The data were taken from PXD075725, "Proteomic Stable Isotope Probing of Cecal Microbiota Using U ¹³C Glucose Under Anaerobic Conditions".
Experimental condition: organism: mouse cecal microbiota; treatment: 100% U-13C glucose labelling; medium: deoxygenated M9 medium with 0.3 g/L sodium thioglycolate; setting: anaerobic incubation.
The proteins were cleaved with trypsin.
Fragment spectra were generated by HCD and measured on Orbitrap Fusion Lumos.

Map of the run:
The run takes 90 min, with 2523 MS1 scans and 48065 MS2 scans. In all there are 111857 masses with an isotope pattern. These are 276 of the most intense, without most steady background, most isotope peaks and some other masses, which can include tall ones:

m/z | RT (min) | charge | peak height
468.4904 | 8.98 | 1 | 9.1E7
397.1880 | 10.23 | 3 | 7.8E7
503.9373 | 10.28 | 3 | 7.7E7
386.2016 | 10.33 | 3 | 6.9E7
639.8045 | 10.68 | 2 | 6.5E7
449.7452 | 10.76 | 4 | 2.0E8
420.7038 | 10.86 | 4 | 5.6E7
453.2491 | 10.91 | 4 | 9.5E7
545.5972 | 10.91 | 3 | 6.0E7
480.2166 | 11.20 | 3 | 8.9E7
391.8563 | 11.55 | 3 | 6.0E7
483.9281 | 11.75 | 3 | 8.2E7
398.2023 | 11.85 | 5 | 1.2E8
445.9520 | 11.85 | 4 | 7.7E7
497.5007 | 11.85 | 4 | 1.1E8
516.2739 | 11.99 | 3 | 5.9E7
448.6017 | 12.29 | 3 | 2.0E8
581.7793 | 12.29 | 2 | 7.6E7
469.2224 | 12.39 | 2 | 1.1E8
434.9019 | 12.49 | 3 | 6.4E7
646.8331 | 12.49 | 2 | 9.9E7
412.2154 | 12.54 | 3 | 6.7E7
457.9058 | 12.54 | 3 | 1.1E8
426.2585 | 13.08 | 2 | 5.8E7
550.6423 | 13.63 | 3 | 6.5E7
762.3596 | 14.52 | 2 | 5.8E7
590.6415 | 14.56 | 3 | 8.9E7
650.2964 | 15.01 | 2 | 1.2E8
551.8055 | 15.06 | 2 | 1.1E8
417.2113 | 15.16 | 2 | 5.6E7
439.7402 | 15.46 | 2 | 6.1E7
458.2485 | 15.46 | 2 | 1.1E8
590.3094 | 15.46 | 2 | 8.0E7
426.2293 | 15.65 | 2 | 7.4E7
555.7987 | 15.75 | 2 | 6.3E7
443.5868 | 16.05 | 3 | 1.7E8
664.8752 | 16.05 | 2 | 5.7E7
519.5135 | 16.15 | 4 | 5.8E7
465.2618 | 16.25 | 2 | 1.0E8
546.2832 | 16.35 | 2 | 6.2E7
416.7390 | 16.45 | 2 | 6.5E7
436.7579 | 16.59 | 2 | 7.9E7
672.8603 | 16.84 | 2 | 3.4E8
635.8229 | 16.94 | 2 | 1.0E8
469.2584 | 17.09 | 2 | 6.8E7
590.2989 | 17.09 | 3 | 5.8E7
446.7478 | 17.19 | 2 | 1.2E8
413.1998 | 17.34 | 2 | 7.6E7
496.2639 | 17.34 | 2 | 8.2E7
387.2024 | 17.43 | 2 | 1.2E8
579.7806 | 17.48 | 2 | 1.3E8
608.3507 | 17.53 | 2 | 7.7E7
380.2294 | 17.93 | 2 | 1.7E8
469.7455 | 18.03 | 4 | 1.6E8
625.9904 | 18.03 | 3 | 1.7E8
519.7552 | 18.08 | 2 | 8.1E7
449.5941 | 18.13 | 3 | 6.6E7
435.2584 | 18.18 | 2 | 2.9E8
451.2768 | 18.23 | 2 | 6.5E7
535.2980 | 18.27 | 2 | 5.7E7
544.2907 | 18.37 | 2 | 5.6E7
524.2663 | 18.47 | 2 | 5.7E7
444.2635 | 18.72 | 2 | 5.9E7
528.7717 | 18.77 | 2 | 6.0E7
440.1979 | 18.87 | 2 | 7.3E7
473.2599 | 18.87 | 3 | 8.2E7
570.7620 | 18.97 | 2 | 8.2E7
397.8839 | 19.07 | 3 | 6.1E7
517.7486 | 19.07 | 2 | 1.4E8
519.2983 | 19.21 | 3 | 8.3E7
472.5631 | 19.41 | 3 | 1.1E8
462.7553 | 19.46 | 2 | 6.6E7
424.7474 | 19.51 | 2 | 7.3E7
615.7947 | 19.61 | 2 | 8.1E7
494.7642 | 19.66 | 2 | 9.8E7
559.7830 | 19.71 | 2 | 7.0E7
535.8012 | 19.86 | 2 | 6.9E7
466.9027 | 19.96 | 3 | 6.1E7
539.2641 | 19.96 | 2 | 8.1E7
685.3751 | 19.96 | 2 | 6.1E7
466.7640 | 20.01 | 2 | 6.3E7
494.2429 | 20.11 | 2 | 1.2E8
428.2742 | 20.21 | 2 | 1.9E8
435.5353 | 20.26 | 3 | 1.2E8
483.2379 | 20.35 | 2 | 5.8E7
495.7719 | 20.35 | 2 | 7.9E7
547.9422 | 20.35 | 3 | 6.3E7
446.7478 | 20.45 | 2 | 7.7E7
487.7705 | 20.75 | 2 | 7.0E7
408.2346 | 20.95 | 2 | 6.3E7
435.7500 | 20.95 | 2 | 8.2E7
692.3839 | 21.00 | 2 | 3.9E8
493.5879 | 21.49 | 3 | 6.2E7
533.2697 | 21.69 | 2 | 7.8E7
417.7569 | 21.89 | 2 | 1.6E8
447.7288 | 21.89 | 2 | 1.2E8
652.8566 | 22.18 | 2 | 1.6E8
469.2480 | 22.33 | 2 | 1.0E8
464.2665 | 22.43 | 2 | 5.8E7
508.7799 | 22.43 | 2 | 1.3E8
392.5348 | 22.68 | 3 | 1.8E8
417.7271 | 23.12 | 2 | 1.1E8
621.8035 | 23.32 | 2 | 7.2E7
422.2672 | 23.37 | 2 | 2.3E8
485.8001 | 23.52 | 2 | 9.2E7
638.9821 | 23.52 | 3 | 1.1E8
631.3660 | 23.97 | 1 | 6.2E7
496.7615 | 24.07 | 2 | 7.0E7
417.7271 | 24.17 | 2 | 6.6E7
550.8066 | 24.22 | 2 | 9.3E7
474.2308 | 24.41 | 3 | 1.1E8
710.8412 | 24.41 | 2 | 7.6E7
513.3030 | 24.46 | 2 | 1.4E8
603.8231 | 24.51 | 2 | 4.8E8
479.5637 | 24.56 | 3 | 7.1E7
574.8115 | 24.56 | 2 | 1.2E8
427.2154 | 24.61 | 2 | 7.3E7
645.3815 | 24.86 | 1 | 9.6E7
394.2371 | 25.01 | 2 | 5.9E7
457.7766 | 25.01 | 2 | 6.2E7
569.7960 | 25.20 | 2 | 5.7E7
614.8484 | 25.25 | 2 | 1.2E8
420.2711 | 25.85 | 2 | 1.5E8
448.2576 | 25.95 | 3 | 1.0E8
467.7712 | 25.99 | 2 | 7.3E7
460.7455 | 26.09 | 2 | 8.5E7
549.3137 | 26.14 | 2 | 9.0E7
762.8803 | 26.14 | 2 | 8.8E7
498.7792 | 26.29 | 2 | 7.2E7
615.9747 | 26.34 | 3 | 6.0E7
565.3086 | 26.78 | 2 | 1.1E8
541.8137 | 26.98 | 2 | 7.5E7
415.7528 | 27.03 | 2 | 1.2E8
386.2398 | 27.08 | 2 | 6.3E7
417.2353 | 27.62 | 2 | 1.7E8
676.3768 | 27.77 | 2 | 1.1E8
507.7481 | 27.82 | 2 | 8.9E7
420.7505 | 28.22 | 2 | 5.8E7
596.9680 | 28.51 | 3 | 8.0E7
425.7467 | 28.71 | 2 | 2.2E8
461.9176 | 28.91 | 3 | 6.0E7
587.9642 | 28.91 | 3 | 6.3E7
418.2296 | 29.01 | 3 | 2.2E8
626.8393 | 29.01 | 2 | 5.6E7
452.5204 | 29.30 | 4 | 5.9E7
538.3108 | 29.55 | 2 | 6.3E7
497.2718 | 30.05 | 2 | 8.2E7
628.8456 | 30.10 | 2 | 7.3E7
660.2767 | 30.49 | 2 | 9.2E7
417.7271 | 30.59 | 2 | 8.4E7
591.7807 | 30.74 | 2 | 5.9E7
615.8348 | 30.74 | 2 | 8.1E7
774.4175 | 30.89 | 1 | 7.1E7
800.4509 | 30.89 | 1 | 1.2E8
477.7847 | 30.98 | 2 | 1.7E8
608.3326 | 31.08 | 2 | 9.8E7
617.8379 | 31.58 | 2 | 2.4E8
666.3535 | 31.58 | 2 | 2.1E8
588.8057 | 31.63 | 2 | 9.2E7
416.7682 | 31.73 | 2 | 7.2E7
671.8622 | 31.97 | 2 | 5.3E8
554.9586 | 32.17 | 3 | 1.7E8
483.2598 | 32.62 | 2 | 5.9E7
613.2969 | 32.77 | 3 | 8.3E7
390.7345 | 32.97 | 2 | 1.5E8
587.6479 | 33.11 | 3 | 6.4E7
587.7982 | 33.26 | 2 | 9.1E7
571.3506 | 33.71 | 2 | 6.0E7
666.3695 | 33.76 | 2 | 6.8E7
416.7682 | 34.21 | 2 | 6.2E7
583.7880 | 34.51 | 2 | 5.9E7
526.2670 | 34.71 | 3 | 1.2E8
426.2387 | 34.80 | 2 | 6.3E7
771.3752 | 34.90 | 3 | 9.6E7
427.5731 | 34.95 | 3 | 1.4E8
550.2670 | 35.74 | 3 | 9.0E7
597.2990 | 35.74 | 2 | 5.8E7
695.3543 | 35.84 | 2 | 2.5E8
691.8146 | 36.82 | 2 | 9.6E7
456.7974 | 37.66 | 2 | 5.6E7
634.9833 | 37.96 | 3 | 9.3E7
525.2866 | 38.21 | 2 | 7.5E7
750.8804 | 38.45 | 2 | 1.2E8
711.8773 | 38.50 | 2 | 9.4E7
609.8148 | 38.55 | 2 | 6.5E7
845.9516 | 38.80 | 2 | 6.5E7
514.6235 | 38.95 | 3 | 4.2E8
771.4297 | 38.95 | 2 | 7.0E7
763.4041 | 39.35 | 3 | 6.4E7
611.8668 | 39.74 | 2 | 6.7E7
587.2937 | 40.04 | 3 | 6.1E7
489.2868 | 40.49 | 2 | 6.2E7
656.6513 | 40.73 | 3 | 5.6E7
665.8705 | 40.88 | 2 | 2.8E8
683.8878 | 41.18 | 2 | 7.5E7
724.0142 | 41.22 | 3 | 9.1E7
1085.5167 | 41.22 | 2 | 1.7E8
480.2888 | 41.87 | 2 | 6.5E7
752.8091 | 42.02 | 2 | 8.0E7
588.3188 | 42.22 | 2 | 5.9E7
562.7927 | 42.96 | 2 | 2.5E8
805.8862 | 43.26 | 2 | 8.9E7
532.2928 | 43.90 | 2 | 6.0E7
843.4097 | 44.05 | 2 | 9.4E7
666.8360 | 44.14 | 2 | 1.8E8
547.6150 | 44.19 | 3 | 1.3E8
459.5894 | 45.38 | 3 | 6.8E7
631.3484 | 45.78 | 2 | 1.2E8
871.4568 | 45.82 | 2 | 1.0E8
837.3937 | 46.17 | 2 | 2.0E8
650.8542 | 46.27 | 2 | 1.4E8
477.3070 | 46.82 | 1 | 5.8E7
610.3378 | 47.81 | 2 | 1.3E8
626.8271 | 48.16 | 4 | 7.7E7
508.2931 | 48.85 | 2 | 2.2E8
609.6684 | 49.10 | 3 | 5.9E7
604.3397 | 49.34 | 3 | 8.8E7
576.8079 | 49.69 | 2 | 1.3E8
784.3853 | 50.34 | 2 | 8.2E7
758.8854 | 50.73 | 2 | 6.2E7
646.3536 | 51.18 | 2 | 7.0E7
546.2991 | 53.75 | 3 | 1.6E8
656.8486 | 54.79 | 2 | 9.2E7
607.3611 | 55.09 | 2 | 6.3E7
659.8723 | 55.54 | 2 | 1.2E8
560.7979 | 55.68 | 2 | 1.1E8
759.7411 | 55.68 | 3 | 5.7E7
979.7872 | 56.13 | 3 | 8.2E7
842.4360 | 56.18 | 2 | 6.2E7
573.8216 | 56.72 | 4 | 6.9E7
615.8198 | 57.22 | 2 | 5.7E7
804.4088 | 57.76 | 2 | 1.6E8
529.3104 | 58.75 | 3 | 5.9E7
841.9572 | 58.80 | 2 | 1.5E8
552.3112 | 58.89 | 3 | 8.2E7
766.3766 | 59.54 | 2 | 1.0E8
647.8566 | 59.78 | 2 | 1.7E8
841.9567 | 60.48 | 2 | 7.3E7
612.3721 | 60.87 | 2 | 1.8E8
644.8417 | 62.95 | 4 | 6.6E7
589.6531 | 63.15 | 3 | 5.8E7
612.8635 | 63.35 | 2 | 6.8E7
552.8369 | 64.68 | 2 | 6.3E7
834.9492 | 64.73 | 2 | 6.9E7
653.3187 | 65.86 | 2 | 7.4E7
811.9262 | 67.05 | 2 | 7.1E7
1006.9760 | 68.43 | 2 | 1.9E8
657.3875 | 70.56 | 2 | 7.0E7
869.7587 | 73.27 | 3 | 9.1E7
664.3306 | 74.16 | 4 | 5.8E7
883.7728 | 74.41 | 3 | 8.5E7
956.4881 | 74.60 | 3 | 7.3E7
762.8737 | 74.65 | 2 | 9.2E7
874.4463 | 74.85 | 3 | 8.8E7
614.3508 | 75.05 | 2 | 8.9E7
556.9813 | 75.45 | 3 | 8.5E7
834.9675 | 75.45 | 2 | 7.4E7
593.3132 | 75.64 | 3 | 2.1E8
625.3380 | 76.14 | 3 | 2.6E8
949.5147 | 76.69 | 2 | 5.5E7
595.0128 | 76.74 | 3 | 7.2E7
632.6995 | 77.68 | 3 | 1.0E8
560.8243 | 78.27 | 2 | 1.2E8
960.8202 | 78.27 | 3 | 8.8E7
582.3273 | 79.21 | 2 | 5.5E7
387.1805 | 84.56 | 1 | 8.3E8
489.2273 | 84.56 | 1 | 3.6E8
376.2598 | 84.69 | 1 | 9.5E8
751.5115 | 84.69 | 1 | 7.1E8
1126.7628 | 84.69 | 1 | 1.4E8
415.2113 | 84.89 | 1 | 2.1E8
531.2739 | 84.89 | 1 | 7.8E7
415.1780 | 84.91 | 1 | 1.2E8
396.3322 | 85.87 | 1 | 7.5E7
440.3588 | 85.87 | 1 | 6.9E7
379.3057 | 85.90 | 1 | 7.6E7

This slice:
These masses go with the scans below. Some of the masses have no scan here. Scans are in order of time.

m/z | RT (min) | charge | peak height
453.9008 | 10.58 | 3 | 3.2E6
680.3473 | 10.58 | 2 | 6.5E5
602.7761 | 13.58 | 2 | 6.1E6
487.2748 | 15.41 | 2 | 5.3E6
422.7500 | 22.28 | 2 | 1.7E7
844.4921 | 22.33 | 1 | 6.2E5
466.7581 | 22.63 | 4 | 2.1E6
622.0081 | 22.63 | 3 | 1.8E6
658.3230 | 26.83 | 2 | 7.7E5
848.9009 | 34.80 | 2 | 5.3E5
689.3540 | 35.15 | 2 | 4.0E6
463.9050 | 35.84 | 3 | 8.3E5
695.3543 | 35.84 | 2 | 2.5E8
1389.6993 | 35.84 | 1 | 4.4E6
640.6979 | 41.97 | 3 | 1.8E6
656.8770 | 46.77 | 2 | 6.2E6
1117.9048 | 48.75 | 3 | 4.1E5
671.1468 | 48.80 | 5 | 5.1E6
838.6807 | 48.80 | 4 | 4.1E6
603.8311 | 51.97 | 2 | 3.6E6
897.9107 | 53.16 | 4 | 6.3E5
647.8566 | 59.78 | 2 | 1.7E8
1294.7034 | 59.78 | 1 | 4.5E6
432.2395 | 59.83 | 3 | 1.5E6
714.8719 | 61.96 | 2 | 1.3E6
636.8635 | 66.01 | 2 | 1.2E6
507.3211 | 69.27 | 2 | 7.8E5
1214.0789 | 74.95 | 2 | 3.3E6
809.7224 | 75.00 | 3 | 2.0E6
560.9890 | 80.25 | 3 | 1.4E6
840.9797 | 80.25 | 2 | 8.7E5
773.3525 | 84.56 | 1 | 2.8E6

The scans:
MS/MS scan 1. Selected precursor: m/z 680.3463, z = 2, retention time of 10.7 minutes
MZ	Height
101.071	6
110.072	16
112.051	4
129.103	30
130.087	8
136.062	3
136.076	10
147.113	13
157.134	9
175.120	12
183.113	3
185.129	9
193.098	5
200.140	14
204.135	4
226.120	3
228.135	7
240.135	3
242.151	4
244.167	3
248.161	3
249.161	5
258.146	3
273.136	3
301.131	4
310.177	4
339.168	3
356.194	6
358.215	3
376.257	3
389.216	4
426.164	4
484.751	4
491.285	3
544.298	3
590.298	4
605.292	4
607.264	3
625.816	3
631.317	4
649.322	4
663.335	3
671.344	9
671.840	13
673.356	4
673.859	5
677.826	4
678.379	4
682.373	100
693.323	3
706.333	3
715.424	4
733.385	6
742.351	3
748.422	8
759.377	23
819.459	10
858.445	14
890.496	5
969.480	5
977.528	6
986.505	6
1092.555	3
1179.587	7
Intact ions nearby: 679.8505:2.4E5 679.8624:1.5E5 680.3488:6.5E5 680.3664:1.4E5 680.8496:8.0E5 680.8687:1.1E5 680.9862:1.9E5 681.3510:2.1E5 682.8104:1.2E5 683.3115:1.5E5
Likeliest peptide: QAQDAIKTEAER
Probability correct: 0.90
Assignments: 101.071 [a1]; 175.120 [y1]; 426.164 [b4-NH3]; 605.292 [y5]; 671.344 [p-H2O^2+]; 671.840 [p-NH3^2+]; 733.385 [y6]

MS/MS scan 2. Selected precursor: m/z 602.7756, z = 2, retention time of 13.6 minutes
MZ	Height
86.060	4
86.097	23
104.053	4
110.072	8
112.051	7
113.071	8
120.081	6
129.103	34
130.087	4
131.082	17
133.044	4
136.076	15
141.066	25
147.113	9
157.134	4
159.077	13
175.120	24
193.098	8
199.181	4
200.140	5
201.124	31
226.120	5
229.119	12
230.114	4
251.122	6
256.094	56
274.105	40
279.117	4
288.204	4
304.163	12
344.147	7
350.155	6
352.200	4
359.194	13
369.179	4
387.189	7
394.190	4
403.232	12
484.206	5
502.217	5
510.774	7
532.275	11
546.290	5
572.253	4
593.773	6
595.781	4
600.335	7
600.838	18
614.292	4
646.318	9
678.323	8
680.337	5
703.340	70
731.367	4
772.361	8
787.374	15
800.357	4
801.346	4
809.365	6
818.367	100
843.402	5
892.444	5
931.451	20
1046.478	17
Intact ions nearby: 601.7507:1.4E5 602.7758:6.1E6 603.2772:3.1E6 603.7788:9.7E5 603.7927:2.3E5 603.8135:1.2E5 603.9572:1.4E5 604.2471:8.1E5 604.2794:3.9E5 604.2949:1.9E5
Likeliest peptide: GTDLDGNEVER
Probability correct: 0.99
Assignments: 86.097 [imm(L/I)]; 131.082 [a2]; 141.066 [b2-H2O]; 159.077 [b2]; 175.120 [y1]; 201.124 [int. DL-CO]; 229.119 [int. DL]; 256.094 [b3-H2O]; 274.105 [b3]; 304.163 [y2]; 344.147 [int. DLD]; 359.194 [a4]; 369.179 [b4-H2O]; 387.189 [b4]; 403.232 [y3]; 484.206 [b5-H2O]; 502.217 [b5]; 532.275 [y4]; 593.773 [p-H2O^2+]; 646.318 [y5]; 703.340 [y6]; 800.357 [y7-H2O]; 801.346 [y7-NH3]; 818.367 [y7]; 931.451 [y8]; 1046.478 [y9]

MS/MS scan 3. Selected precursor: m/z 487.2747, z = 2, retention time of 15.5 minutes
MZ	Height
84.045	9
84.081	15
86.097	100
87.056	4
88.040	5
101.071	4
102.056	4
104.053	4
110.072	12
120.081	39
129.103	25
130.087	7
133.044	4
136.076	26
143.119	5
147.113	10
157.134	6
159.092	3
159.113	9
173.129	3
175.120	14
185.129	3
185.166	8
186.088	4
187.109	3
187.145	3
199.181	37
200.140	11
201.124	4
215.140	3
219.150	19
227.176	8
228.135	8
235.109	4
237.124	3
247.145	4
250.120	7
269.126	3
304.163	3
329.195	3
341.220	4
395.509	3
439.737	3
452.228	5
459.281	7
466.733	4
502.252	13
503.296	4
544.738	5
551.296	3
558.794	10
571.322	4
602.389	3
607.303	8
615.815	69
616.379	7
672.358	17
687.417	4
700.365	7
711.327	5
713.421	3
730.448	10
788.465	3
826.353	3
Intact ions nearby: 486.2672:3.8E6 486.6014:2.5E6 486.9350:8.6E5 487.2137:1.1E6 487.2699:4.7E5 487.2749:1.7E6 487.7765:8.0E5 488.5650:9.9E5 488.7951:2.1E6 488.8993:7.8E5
Likeliest peptide: ANTALNTLR
Probability correct: 0.75
Assignments: 86.097 [imm(L/I)]; 87.056 [imm(N)]; 175.120 [y1]; 186.088 [b2]; 269.126 [b3-H2O]; 503.296 [y4]; 616.379 [y5]; 687.417 [y6]; 788.465 [y7]

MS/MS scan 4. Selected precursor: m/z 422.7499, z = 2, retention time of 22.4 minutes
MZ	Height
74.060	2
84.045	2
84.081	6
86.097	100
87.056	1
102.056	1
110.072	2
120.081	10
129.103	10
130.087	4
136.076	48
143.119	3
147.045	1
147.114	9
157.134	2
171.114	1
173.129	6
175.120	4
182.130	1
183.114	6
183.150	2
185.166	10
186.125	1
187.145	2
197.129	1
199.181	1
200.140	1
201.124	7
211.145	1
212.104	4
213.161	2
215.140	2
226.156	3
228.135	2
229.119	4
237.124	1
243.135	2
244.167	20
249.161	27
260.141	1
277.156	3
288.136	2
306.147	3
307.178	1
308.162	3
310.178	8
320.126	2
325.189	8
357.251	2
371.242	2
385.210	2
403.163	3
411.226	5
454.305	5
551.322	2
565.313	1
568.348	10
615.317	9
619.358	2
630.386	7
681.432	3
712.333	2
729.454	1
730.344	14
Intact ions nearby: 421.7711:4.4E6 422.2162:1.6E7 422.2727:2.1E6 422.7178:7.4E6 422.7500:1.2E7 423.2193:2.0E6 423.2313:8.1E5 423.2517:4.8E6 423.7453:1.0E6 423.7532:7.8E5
Likeliest peptide: YINPLPK
Probability correct: 0.99
Assignments: 84.081 [imm(K-NH3)]; 86.097 [imm(L/I)]; 87.056 [imm(N)]; 129.103 [y1-H2O]; 130.087 [y1-NH3]; 136.076 [imm(Y)]; 147.114 [y1]; 183.150 [int. PL-CO]; 200.140 [int. IN-CO]; 211.145 [int. PL]; 212.104 [int. NP]; 226.156 [y2-H2O]; 228.135 [int. IN]; 244.167 [y2]; 249.161 [a2]; 277.156 [b2]; 325.189 [int. INP]; 357.251 [y3]; 454.305 [y4]; 551.322 [y5-NH3]; 568.348 [y5]; 681.432 [y6]

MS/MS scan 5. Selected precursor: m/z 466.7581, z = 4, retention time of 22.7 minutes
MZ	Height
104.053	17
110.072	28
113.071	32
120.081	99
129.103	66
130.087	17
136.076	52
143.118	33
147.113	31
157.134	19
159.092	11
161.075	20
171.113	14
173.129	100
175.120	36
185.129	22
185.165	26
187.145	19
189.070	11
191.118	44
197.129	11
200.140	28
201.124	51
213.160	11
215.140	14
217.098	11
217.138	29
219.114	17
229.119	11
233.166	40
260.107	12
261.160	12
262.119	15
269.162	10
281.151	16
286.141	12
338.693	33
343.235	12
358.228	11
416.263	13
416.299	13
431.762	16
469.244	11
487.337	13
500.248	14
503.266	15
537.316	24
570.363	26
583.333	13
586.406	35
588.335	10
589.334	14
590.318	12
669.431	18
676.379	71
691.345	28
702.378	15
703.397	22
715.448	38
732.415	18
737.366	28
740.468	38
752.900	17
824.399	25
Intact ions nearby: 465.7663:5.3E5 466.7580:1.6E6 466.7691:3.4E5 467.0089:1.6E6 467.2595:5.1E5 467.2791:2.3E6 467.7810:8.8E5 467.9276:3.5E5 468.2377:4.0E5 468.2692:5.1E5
Likeliest peptide: FIVTGDKGTQC(cam)AVALKR
Probability correct: 0.90
Assignments: 120.081 [imm(F)]; 175.120 [y1]; 200.140 [y3-NH3^2+]; 233.166 [a2]; 261.160 [b2]; 416.299 [y3]; 487.337 [y4]; 586.406 [y5]; 702.378 [y13^2+]; 752.900 [y14^2+]

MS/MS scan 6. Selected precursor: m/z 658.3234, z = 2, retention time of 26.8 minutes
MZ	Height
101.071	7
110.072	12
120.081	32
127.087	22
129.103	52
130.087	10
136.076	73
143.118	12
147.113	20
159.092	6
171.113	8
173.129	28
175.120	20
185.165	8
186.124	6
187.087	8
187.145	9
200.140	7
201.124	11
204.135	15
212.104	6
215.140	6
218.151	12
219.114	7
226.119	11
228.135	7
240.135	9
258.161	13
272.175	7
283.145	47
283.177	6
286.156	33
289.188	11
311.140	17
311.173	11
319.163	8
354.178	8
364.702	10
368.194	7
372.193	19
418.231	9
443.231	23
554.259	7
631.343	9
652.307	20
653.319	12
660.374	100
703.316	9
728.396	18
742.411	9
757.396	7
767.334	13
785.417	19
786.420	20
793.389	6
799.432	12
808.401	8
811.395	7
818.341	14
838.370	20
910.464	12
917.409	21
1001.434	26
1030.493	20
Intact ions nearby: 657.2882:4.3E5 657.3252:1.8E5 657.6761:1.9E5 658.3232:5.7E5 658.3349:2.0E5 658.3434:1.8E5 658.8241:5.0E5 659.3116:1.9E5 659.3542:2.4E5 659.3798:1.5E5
Likeliest peptide: VWIVDNNNGER
Probability correct: 0.90
Assignments: 159.092 [imm(W)]; 175.120 [y1]; 258.161 [a2]; 286.156 [b2]; 703.316 [y6]; 818.341 [y7]; 917.409 [y8]; 1030.493 [y9]

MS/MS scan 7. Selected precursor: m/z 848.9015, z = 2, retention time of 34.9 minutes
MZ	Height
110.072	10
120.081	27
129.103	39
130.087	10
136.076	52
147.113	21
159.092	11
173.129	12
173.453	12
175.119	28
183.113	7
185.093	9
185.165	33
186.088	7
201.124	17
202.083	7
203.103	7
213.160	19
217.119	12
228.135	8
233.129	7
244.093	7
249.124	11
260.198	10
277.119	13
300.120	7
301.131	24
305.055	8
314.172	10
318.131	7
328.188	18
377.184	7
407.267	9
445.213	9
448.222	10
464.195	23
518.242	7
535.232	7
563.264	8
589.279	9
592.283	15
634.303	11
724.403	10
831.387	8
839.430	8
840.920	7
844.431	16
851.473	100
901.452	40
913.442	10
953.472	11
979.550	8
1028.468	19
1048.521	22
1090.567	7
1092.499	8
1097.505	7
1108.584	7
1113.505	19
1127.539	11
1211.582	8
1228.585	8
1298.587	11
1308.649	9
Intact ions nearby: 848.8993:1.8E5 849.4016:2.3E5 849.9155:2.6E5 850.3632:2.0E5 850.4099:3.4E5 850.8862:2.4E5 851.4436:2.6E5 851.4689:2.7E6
Likeliest peptide: VLDAGQC(cam)NDSYSLVR
Probability correct: 0.99
Assignments: 136.076 [imm(Y)]; 175.119 [y1]; 185.165 [a2]; 213.160 [b2]; 244.093 [int. DAG]; 328.188 [b3]; 724.403 [y6]; 839.430 [y7]; 953.472 [y8]; 1113.505 [y9]; 1298.587 [y11]

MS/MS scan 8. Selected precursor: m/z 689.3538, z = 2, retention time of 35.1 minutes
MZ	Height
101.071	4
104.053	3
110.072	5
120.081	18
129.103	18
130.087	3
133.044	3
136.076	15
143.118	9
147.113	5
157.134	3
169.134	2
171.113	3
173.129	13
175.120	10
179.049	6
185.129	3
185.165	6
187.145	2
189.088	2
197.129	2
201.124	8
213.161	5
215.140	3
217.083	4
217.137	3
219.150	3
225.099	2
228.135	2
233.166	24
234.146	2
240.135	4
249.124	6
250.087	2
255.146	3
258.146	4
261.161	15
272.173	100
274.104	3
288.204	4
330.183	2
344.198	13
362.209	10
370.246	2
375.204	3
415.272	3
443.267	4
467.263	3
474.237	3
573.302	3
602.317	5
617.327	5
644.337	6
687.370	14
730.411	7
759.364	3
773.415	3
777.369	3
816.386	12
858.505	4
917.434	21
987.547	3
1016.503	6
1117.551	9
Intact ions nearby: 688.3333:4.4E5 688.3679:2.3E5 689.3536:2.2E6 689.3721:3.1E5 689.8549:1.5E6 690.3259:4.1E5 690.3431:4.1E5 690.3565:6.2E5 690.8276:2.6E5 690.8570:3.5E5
Likeliest peptide: IFTVTGDAVSDPR
Probability correct: 0.99
Assignments: 120.081 [imm(F)]; 143.118 [int. AV-CO]; 171.113 [int. AV]; 173.129 [int. TV-CO]; 175.120 [y1]; 201.124 [int. TV]; 233.166 [a2]; 240.135 [int. VTG-H2O]; 249.124 [int. FT]; 255.146 [y2-NH3]; 258.146 [int. VTG]; 261.161 [b2]; 272.173 [y2]; 274.104 [int. TGD]; 344.198 [b3-H2O]; 362.209 [b3]; 443.267 [b4-H2O]; 474.237 [y4]; 573.302 [y5]; 644.337 [y6]; 759.364 [y7]; 816.386 [y8]; 917.434 [y9]; 1016.503 [y10]; 1117.551 [y11]

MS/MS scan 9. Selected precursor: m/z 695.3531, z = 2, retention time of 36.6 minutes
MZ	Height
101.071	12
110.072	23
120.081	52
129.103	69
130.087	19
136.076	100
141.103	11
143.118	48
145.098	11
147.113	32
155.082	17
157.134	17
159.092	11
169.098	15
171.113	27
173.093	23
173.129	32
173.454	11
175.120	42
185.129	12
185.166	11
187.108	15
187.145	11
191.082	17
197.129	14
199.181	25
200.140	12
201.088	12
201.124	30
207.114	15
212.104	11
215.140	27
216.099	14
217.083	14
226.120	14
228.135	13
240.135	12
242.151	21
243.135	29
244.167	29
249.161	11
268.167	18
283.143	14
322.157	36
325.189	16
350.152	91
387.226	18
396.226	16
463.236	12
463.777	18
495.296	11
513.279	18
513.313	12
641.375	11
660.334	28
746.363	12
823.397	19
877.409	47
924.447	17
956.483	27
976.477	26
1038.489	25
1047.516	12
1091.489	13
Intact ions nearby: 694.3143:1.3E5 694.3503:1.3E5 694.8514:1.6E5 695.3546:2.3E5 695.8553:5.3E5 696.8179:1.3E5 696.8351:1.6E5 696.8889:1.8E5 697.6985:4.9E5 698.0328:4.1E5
Likeliest peptide: GLATAVGDEGGFAPK
Probability correct: 0.99
Assignments: 120.081 [imm(F)]; 129.103 [y1-H2O]; 130.087 [y1-NH3]; 143.118 [a2]; 147.113 [y1]; 171.113 [b2]; 228.135 [int. AVG]; 242.151 [b3]; 244.167 [y2]; 325.189 [b4-H2O]; 396.226 [b5-H2O]; 495.296 [b6-H2O]; 877.409 [y9]; 976.477 [y10]; 1047.516 [y11]

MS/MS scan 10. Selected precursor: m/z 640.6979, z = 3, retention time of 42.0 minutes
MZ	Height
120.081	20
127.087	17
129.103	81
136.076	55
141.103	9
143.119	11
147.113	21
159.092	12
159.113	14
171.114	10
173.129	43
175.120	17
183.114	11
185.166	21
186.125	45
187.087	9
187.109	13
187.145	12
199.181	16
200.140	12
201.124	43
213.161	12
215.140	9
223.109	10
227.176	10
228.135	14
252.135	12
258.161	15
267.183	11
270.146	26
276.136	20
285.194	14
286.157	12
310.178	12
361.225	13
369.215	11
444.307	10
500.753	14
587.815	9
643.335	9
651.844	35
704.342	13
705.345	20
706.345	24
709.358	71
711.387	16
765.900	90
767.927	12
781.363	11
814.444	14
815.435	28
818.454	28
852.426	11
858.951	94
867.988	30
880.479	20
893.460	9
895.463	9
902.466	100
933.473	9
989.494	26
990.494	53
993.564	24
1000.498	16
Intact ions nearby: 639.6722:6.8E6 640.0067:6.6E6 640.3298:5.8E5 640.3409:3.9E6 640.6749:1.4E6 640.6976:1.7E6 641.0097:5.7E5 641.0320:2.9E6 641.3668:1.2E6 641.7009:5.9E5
Likeliest peptide: GKVTINSNILDDKVLYK
Probability correct: 0.99
Assignments: 129.103 [y1-H2O]; 136.076 [imm(Y)]; 147.113 [y1]; 186.125 [b2]; 267.183 [b3-H2O]; 285.194 [b3]; 310.178 [y2]; 369.215 [b4-NH3]; 711.387 [y12^2+]; 767.927 [y13^2+]; 814.444 [b8]; 818.454 [y14^2+]; 867.988 [y15^2+]; 880.479 [y7]; 993.564 [y8]

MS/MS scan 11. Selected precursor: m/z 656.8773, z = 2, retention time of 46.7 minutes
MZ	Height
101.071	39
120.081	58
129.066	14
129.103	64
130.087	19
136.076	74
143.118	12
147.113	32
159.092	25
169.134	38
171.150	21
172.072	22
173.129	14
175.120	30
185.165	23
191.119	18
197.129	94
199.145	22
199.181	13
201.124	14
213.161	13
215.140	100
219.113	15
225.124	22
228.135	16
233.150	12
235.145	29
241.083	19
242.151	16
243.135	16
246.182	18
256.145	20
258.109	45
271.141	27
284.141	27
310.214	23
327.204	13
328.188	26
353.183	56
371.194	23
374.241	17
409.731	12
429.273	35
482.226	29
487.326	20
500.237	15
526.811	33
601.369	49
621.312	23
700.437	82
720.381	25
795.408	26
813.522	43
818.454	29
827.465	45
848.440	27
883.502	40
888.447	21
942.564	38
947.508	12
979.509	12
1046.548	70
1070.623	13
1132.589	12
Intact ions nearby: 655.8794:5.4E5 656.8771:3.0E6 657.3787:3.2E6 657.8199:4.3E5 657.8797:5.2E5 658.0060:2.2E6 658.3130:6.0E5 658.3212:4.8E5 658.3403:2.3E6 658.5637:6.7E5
Likeliest peptide: EIQEIVNLQVK
Probability correct: 0.99
Assignments: 101.071 [imm(Q)]; 129.103 [y1-H2O]; 130.087 [y1-NH3]; 147.113 [y1]; 215.140 [a2]; 225.124 [b2-H2O]; 243.135 [b2]; 246.182 [y2]; 327.204 [int. IVN]; 353.183 [b3-H2O]; 371.194 [b3]; 374.241 [y3]; 482.226 [b4-H2O]; 487.326 [y4]; 500.237 [b4]; 526.811 [y9-H2O^2+]; 601.369 [y5]; 700.437 [y6]; 813.522 [y7]; 942.564 [y8]; 1070.623 [y9]

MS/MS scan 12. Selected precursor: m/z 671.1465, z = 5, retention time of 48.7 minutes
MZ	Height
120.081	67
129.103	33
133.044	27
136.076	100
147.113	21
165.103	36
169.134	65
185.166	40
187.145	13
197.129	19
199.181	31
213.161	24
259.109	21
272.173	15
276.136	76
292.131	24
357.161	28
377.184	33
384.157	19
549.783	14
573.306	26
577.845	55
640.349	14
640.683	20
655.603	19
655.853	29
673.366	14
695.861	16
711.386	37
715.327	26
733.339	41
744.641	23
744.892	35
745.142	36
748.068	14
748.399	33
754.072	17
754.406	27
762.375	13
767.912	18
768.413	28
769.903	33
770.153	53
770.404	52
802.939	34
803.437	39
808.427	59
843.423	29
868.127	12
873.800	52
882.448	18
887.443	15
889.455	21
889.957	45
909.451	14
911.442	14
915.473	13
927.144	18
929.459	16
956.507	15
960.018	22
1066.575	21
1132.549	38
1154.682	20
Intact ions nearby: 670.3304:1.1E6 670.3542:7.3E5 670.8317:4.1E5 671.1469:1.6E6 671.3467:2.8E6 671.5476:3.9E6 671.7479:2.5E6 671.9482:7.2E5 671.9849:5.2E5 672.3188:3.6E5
Likeliest peptide: FQTPVC(cam)PVYQNVDAKPHTDPEEIKANLIK
Probability correct: 0.99
Assignments: 120.081 [imm(F)]; 129.103 [y1-H2O]; 133.044 [imm(C(cam))]; 136.076 [imm(Y)]; 147.113 [y1]; 169.134 [int. PV-CO]; 187.145 [y3^2+]; 197.129 [int. PV]; 259.109 [b2-NH3]; 276.136 [b2]; 292.131 [int. YQ]; 357.161 [int. PVC(cam)]; 377.184 [b3]; 573.306 [b5]; 577.845 [y10^2+]; 640.349 [y17^3+]; 640.683 [y17^3+ isotope]; 673.366 [y18^3+]; 711.386 [y19^3+]; 715.327 [b6-H2O]; 733.339 [b6]; 754.072 [y20^3+]; 754.406 [y13^2+]; 802.939 [y14^2+]; 803.437 [y14^2+ isotope]; 808.427 [y21^3+]; 873.800 [y23^3+]; 911.442 [b8-H2O]; 927.144 [y24^3+]; 929.459 [b8]; 960.018 [y17^2+]; 1066.575 [y19^2+]; 1154.682 [y10]

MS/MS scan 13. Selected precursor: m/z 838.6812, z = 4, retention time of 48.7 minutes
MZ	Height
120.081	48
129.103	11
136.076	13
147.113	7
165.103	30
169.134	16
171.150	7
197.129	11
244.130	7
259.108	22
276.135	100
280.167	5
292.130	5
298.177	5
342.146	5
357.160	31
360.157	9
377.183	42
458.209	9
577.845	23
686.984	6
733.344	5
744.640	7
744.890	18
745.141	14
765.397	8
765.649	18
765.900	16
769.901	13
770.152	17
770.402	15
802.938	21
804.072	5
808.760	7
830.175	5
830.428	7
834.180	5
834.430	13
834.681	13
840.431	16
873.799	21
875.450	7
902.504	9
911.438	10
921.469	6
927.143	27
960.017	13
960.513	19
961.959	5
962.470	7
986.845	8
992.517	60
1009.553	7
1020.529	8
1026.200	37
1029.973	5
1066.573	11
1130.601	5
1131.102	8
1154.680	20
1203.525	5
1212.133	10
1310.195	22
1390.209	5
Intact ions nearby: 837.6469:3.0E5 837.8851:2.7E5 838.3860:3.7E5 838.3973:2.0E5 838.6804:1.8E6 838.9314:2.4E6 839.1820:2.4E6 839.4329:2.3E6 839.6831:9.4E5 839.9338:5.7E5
Same neutral mass as scan 12, at another charge and at about the same time. Recurring here: scan 12's y1, y10, y10^2+, y14^2+, y17^2+, y19^2+, y23^3+ and y24^3+.
Likeliest peptide: FQTPVC(cam)PVYQNVDAKPHTDPEEIKANLIK
Probability correct: 0.90
Assignments: 120.081 [imm(F)]; 129.103 [y1-H2O]; 136.076 [imm(Y)]; 147.113 [y1]; 169.134 [int. PV-CO]; 197.129 [int. PV]; 259.108 [b2-NH3]; 276.135 [b2]; 280.167 [int. TPV-H2O]; 292.130 [int. YQ]; 298.177 [int. TPV]; 357.160 [int. PVC(cam)]; 360.157 [b3-NH3]; 377.183 [b3]; 458.209 [int. TPVC(cam)]; 577.845 [y10^2+]; 744.640 [y26^4+]; 744.890 [y26^4+ isotope]; 745.141 [y26^4+ 2nd isotope]; 769.901 [y27^4+]; 770.152 [y27^4+ isotope]; 770.402 [y27^4+ 2nd isotope]; 802.938 [y14^2+]; 834.180 [p-H2O^4+]; 834.430 [p-NH3^4+]; 834.681 [p-NH3^4+ isotope]; 873.799 [y23^3+]; 902.504 [y16^2+]; 911.438 [b8-H2O]; 927.143 [y24^3+]; 960.017 [y17^2+]; 960.513 [y17^2+ isotope]; 992.517 [y26^3+]; 1009.553 [y18^2+]; 1026.200 [y27^3+]; 1066.573 [y19^2+]; 1130.601 [y20^2+]; 1131.102 [y20^2+ isotope]; 1154.680 [y10]; 1212.133 [y21^2+]; 1310.195 [y23^2+]; 1390.209 [y24^2+]

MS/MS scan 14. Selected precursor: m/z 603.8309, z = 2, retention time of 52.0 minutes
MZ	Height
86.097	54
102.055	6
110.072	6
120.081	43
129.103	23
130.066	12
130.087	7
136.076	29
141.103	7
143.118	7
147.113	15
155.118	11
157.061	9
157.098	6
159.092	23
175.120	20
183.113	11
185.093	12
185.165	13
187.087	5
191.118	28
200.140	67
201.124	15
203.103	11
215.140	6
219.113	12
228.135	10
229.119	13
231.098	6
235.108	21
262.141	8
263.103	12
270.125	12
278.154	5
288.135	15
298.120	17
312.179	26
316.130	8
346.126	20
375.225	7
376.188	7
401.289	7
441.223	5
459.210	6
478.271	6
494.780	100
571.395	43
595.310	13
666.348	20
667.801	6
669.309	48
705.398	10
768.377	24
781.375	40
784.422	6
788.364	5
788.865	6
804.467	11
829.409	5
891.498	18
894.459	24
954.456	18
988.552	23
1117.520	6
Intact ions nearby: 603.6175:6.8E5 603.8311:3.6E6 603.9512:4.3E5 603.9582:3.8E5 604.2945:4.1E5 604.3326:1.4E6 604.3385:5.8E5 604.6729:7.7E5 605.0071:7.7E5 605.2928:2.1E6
Likeliest peptide: FAPSVNLSIMK
Probability correct: 0.99
Assignments: 86.097 [imm(L/I)]; 120.081 [imm(F)]; 129.103 [y1-H2O]; 130.087 [y1-NH3]; 147.113 [y1]; 191.118 [a2]; 219.113 [b2]; 278.154 [y2]; 478.271 [y4]; 494.780 [y9^2+]; 705.398 [y6]; 804.467 [y7]; 891.498 [y8]; 988.552 [y9]

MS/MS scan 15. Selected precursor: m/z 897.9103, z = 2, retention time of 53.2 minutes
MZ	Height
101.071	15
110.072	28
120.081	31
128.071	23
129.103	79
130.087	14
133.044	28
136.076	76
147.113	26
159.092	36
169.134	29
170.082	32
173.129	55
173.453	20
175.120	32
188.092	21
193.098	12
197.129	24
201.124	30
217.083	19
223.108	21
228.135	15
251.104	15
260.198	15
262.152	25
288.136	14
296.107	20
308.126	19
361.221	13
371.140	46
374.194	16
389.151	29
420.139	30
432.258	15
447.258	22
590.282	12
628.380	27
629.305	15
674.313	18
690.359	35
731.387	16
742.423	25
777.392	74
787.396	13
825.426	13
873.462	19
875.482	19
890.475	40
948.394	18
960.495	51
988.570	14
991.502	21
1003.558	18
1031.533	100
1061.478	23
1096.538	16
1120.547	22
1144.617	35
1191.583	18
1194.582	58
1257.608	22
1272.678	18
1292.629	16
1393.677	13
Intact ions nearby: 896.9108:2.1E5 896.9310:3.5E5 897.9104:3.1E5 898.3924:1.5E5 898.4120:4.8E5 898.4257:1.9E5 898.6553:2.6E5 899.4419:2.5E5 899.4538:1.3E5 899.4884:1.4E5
Likeliest peptide: SYGYQPFYLGSPEER picked at isotope +2
Probability correct: 0.45
Also possible: SYGYQ(deam)PFYLGSPEER picked at isotope +1 (confidence 0.15)
Either deamidation, or the instrument picked a heavier isotope.
Assignments under the best match: 101.071 [imm(Q)]; 120.081 [imm(F)]; 136.076 [imm(Y)]; 175.120 [y1]; 223.108 [a2]; 251.104 [b2]; 308.126 [b3]; 674.313 [y6]; 787.396 [y7]; 1194.582 [y10]

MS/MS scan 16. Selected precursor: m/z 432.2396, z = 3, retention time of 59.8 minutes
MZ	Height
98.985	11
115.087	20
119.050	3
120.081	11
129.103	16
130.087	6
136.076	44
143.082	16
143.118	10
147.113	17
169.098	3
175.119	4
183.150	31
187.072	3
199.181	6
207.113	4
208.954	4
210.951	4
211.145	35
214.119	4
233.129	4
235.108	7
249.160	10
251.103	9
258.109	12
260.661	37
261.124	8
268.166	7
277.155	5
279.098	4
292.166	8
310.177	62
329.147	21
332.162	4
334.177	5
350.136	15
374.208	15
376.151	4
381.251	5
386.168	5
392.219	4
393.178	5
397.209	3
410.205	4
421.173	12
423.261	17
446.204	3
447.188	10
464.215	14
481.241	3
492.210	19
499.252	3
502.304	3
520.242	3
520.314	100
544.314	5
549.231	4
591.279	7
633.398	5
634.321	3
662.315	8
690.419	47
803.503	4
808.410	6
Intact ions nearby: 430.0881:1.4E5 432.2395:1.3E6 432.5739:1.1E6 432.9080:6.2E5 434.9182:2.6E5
Likeliest peptide: AAADYLGLPLYK
Probability correct: 0.99
Assignments: 115.087 [a2]; 129.103 [y1-H2O]; 130.087 [y1-NH3]; 136.076 [imm(Y)]; 143.082 [b2]; 147.113 [y1]; 183.150 [int. LP-CO]; 187.072 [int. AD]; 211.145 [int. LP]; 214.119 [b3]; 249.160 [int. YL-CO]; 251.103 [int. DY-CO]; 258.109 [int. AAD]; 260.661 [y4^2+]; 268.166 [int. GLP]; 277.155 [int. YL]; 279.098 [int. DY]; 292.166 [y2-H2O]; 310.177 [y2]; 329.147 [b4]; 334.177 [int. YLG]; 350.136 [int. ADY]; 374.208 [int. PLY]; 381.251 [int. LGLP]; 421.173 [int. AADY]; 423.261 [y3]; 464.215 [a5]; 492.210 [b5]; 502.304 [y4-H2O]; 520.314 [y4]; 633.398 [y5]; 634.321 [a7]; 662.315 [b7]; 690.419 [y6]; 803.503 [y7]

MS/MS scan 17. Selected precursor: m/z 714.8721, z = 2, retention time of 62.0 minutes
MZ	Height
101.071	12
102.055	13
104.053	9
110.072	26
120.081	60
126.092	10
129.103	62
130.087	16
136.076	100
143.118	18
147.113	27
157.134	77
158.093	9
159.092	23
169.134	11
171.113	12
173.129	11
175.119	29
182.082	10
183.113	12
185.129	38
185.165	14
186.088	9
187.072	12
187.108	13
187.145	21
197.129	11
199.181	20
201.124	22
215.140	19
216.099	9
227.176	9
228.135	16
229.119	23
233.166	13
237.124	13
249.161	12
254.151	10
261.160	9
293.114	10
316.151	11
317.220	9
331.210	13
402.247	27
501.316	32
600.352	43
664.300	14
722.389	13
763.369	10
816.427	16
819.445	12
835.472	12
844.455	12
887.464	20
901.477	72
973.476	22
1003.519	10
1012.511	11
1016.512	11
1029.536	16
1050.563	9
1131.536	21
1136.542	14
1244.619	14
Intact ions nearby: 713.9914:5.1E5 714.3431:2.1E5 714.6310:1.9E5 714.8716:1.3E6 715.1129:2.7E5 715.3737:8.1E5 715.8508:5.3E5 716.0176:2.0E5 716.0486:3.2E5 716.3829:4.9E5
Likeliest peptide: AILDEATDPWGIK
Probability correct: 0.99
Assignments: 102.055 [imm(E)]; 129.103 [y1-H2O]; 130.087 [y1-NH3]; 147.113 [y1]; 157.134 [a2]; 159.092 [imm(W)]; 185.129 [b2]; 317.220 [y3]; 600.352 [y5]; 816.427 [y7]; 887.464 [y8]; 1016.512 [y9]; 1131.536 [y10]; 1244.619 [y11]

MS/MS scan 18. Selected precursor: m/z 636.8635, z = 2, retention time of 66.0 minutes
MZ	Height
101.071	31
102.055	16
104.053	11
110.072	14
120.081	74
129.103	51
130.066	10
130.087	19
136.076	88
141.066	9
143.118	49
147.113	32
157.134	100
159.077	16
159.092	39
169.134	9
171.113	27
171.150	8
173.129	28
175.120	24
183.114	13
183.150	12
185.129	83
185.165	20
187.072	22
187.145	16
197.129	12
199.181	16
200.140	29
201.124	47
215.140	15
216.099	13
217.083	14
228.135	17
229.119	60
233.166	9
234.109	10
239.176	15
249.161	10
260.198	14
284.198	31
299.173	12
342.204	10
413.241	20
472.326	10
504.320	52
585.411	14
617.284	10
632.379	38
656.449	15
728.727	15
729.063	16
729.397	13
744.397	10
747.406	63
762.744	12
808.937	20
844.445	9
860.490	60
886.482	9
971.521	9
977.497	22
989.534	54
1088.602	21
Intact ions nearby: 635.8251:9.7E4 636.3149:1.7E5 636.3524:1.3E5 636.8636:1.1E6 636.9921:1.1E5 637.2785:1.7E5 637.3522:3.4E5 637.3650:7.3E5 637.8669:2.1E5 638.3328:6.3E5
Likeliest peptide: ALVELDGAPFLK
Probability correct: 0.99
Assignments: 102.055 [imm(E)]; 120.081 [imm(F)]; 129.103 [y1-H2O]; 130.087 [y1-NH3]; 147.113 [y1]; 157.134 [a2]; 185.129 [b2]; 201.124 [int. VE-CO]; 229.119 [int. VE]; 260.198 [y2]; 284.198 [b3]; 342.204 [int. LVE]; 413.241 [b4]; 504.320 [y4]; 632.379 [y6]; 729.397 [y7-H2O]; 747.406 [y7]; 860.490 [y8]; 971.521 [y9-H2O]; 989.534 [y9]; 1088.602 [y10]

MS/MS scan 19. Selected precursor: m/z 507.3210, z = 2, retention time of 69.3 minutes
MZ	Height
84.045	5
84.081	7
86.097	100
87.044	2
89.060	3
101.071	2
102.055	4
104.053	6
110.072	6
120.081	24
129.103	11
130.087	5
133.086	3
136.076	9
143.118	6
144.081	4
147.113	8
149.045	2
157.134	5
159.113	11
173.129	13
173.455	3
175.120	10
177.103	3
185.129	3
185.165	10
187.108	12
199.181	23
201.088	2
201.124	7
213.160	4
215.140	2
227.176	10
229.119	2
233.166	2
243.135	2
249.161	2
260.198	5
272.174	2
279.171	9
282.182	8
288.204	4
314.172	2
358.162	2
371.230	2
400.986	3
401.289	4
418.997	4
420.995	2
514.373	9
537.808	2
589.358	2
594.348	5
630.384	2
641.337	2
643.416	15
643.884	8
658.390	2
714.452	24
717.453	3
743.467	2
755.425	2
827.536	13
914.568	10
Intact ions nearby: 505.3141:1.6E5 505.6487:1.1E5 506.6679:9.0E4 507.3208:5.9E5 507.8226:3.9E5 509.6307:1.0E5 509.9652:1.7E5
Likeliest peptide: VSLAELLIR
Probability correct: 0.99
Assignments: 84.045 [imm(E-H2O)]; 86.097 [imm(L/I)]; 102.055 [imm(E)]; 157.134 [int. LA-CO]; 159.113 [a2]; 173.129 [int. SL-CO]; 175.120 [y1]; 185.129 [int. LA]; 187.108 [b2]; 199.181 [int. LL-CO]; 201.088 [int. AE]; 201.124 [int. SL]; 215.140 [int. EL-CO]; 227.176 [int. LL]; 243.135 [int. EL]; 282.182 [b3-H2O]; 288.204 [y2]; 314.172 [int. LAE]; 371.230 [b4]; 401.289 [y3]; 514.373 [y4]; 643.416 [y5]; 714.452 [y6]; 827.536 [y7]; 914.568 [y8]

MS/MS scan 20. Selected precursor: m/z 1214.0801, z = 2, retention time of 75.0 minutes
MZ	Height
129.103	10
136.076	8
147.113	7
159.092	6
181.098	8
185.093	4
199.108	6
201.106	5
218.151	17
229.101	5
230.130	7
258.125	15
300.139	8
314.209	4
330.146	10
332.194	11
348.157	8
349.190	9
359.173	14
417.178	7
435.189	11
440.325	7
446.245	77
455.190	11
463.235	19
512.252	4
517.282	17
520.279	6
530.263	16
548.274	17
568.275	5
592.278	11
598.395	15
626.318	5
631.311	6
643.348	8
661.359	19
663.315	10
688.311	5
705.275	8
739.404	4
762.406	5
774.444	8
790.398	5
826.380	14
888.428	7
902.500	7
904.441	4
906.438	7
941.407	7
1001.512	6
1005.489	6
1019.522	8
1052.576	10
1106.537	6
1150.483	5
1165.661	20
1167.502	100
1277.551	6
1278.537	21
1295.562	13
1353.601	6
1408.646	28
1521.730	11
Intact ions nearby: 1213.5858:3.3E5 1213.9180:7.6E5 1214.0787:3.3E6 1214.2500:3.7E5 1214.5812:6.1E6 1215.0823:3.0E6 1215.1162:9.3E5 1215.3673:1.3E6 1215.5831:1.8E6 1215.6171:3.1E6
Likeliest peptide: WATPSYSLILQPEDYAEMGQK
Probability correct: 0.99
Assignments: 129.103 [y1-H2O]; 136.076 [imm(Y)]; 147.113 [y1]; 159.092 [imm(W)]; 181.098 [int. TP-H2O]; 185.093 [int. PS]; 199.108 [int. TP]; 230.130 [a2]; 258.125 [b2]; 314.209 [int. SLI]; 330.146 [int. PSY-H2O]; 332.194 [y3]; 348.157 [int. PSY]; 359.173 [b3]; 435.189 [int. PSYS]; 463.235 [y4]; 548.274 [int. PSYSL]; 592.278 [y5]; 661.359 [int. PSYSLI]; 663.315 [y6]; 688.311 [b6-H2O]; 705.275 [int. PEDYAE]; 826.380 [y7]; 888.428 [b8-H2O]; 906.438 [b8]; 941.407 [y8]; 1001.512 [b9-H2O]; 1019.522 [b9]; 1150.483 [y10-NH3]; 1167.502 [y10]; 1277.551 [y11-H2O]; 1278.537 [y11-NH3]; 1295.562 [y11]; 1408.646 [y12]; 1521.730 [y13]

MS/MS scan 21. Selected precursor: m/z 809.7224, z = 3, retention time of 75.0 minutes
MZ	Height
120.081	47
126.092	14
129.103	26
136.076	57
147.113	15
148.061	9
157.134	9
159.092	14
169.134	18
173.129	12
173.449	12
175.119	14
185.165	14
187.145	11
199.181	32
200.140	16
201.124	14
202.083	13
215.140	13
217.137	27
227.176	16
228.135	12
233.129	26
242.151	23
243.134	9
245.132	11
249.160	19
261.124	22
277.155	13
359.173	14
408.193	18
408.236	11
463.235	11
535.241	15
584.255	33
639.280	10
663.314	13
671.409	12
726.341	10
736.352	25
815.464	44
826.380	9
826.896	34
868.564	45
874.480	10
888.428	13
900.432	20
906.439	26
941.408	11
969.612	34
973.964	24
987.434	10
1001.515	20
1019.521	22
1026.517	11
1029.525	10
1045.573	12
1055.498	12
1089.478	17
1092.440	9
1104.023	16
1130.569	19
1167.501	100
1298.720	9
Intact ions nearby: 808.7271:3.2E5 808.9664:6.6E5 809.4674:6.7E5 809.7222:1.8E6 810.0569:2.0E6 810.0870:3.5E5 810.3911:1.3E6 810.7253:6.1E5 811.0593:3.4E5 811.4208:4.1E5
The same neutral mass as scan 20, in a different charge state and at about the same time. Recurring here: that scan's b8, b9, y1, y4, y6, y7, y8 and y10.
Likeliest peptide: WATPSYSLILQPEDYAEMGQK
Probability correct: 0.90
Assignments: 129.103 [y1-H2O]; 136.076 [imm(Y)]; 147.113 [y1]; 159.092 [imm(W)]; 359.173 [b3]; 463.235 [y4]; 584.255 [y10^2+]; 639.280 [y11-H2O^2+]; 663.314 [y6]; 826.380 [y7]; 888.428 [b8-H2O]; 906.439 [b8]; 941.408 [y8]; 1001.515 [b9-H2O]; 1019.521 [b9]; 1167.501 [y10]

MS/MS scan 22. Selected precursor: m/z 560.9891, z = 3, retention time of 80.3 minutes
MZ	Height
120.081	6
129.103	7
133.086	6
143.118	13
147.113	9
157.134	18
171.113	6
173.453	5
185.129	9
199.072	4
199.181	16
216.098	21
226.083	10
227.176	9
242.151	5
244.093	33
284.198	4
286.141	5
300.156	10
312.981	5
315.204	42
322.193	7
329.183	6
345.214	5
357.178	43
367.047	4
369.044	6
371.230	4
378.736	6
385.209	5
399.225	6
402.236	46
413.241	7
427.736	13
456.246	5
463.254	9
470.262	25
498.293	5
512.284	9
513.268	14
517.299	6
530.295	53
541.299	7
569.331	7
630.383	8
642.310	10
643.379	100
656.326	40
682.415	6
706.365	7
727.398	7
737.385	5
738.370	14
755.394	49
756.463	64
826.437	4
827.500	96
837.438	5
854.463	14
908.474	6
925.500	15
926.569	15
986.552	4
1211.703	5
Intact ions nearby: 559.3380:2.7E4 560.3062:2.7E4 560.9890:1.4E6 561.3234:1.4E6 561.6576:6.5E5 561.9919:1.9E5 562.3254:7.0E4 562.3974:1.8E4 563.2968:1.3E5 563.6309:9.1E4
Likeliest peptide: NELIADVVALLQSPAK
Probability correct: 0.99
Assignments: 129.103 [y1-H2O]; 143.118 [int. VA-CO]; 147.113 [y1]; 157.134 [int. IA-CO]; 171.113 [int. VA]; 185.129 [int. IA]; 199.181 [int. LI-CO]; 216.098 [a2]; 226.083 [b2-H2O]; 227.176 [int. LI]; 242.151 [int. LQ]; 244.093 [b2]; 284.198 [int. VAL]; 286.141 [int. ADV]; 300.156 [int. IAD]; 315.204 [y3]; 322.193 [y6^2+]; 329.183 [a3]; 357.178 [b3]; 378.736 [y7^2+]; 385.209 [y4-NH3]; 399.225 [int. IADV]; 402.236 [y4]; 413.241 [int. LIAD]; 470.262 [b4]; 512.284 [y5-H2O]; 513.268 [y5-NH3]; 530.295 [y5]; 541.299 [b5]; 643.379 [y6]; 656.326 [b6]; 727.398 [a7]; 737.385 [b7-H2O]; 738.370 [b7-NH3]; 755.394 [b7]; 756.463 [y7]; 827.500 [y8]; 837.438 [b8-NH3]; 854.463 [b8]; 908.474 [b9-NH3]; 925.500 [b9]; 926.569 [y9]; 1211.703 [y12]

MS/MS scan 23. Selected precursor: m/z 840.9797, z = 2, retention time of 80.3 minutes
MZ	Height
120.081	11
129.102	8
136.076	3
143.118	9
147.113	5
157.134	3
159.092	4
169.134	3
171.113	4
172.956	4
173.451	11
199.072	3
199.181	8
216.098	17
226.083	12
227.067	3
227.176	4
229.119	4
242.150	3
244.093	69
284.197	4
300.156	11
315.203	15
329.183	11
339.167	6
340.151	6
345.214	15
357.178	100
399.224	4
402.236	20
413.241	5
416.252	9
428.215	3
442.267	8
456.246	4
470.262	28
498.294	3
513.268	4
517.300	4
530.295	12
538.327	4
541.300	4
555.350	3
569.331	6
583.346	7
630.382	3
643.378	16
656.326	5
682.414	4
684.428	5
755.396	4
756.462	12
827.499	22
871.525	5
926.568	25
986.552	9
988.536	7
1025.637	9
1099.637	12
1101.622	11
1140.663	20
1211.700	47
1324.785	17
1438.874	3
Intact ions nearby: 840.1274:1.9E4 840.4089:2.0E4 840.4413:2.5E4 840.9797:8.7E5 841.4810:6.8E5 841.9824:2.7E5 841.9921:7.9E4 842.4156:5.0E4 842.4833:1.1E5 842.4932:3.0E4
Same neutral mass as scan 22, in a different charge state and at about the same time. Shared peaks include scan 22's y3, y4, y5, y6, y7, y8, y9 and y12.
Likeliest peptide: NELIADVVALLQSPAK
Probability correct: 0.99
Assignments: 129.102 [y1-H2O]; 143.118 [int. VA-CO]; 147.113 [y1]; 171.113 [int. VA]; 199.181 [int. LI-CO]; 216.098 [a2]; 226.083 [b2-H2O]; 227.067 [b2-NH3]; 227.176 [int. LI]; 242.150 [int. LQ]; 244.093 [b2]; 284.197 [int. VAL]; 300.156 [int. IAD]; 315.203 [y3]; 329.183 [a3]; 339.167 [b3-H2O]; 340.151 [b3-NH3]; 357.178 [b3]; 399.224 [int. IADV]; 402.236 [y4]; 413.241 [int. LIAD]; 442.267 [a4]; 470.262 [b4]; 513.268 [y5-NH3]; 530.295 [y5]; 541.300 [b5]; 643.378 [y6]; 656.326 [b6]; 755.396 [b7]; 756.462 [y7]; 827.499 [y8]; 926.568 [y9]; 1025.637 [y10]; 1140.663 [y11]; 1211.700 [y12]; 1324.785 [y13]

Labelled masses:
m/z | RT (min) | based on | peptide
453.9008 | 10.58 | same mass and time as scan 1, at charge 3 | QAQDAIKTEAER
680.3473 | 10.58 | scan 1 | QAQDAIKTEAER
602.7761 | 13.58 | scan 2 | GTDLDGNEVER
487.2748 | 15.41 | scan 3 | ANTALNTLR (uncertain)
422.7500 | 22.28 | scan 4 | YINPLPK
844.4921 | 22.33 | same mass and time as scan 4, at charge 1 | YINPLPK
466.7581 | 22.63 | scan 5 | FIVTGDKGTQC(cam)AVALKR
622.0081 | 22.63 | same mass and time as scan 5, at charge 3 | FIVTGDKGTQC(cam)AVALKR
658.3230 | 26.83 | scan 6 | VWIVDNNNGER
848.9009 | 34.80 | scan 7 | VLDAGQC(cam)NDSYSLVR
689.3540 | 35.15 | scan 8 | IFTVTGDAVSDPR
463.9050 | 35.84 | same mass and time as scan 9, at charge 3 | GLATAVGDEGGFAPK
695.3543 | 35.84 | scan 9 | GLATAVGDEGGFAPK
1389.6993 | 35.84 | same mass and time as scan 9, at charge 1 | GLATAVGDEGGFAPK
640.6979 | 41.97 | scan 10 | GKVTINSNILDDKVLYK
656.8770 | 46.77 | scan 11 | EIQEIVNLQVK
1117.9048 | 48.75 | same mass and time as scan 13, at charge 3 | FQTPVC(cam)PVYQNVDAKPHTDPEEIKANLIK
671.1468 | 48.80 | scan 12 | FQTPVC(cam)PVYQNVDAKPHTDPEEIKANLIK
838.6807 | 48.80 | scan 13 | FQTPVC(cam)PVYQNVDAKPHTDPEEIKANLIK
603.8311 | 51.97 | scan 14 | FAPSVNLSIMK
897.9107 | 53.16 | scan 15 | SYGYQPFYLGSPEER picked at isotope +2 (only a guess)
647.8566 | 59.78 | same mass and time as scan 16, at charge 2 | AAADYLGLPLYK
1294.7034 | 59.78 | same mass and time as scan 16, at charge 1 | AAADYLGLPLYK
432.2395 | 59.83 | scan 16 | AAADYLGLPLYK
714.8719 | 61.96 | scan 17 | AILDEATDPWGIK
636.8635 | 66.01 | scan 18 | ALVELDGAPFLK
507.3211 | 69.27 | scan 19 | VSLAELLIR
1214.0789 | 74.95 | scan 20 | WATPSYSLILQPEDYAEMGQK
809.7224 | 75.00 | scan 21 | WATPSYSLILQPEDYAEMGQK
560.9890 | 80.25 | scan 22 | NELIADVVALLQSPAK
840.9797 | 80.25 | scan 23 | NELIADVVALLQSPAK
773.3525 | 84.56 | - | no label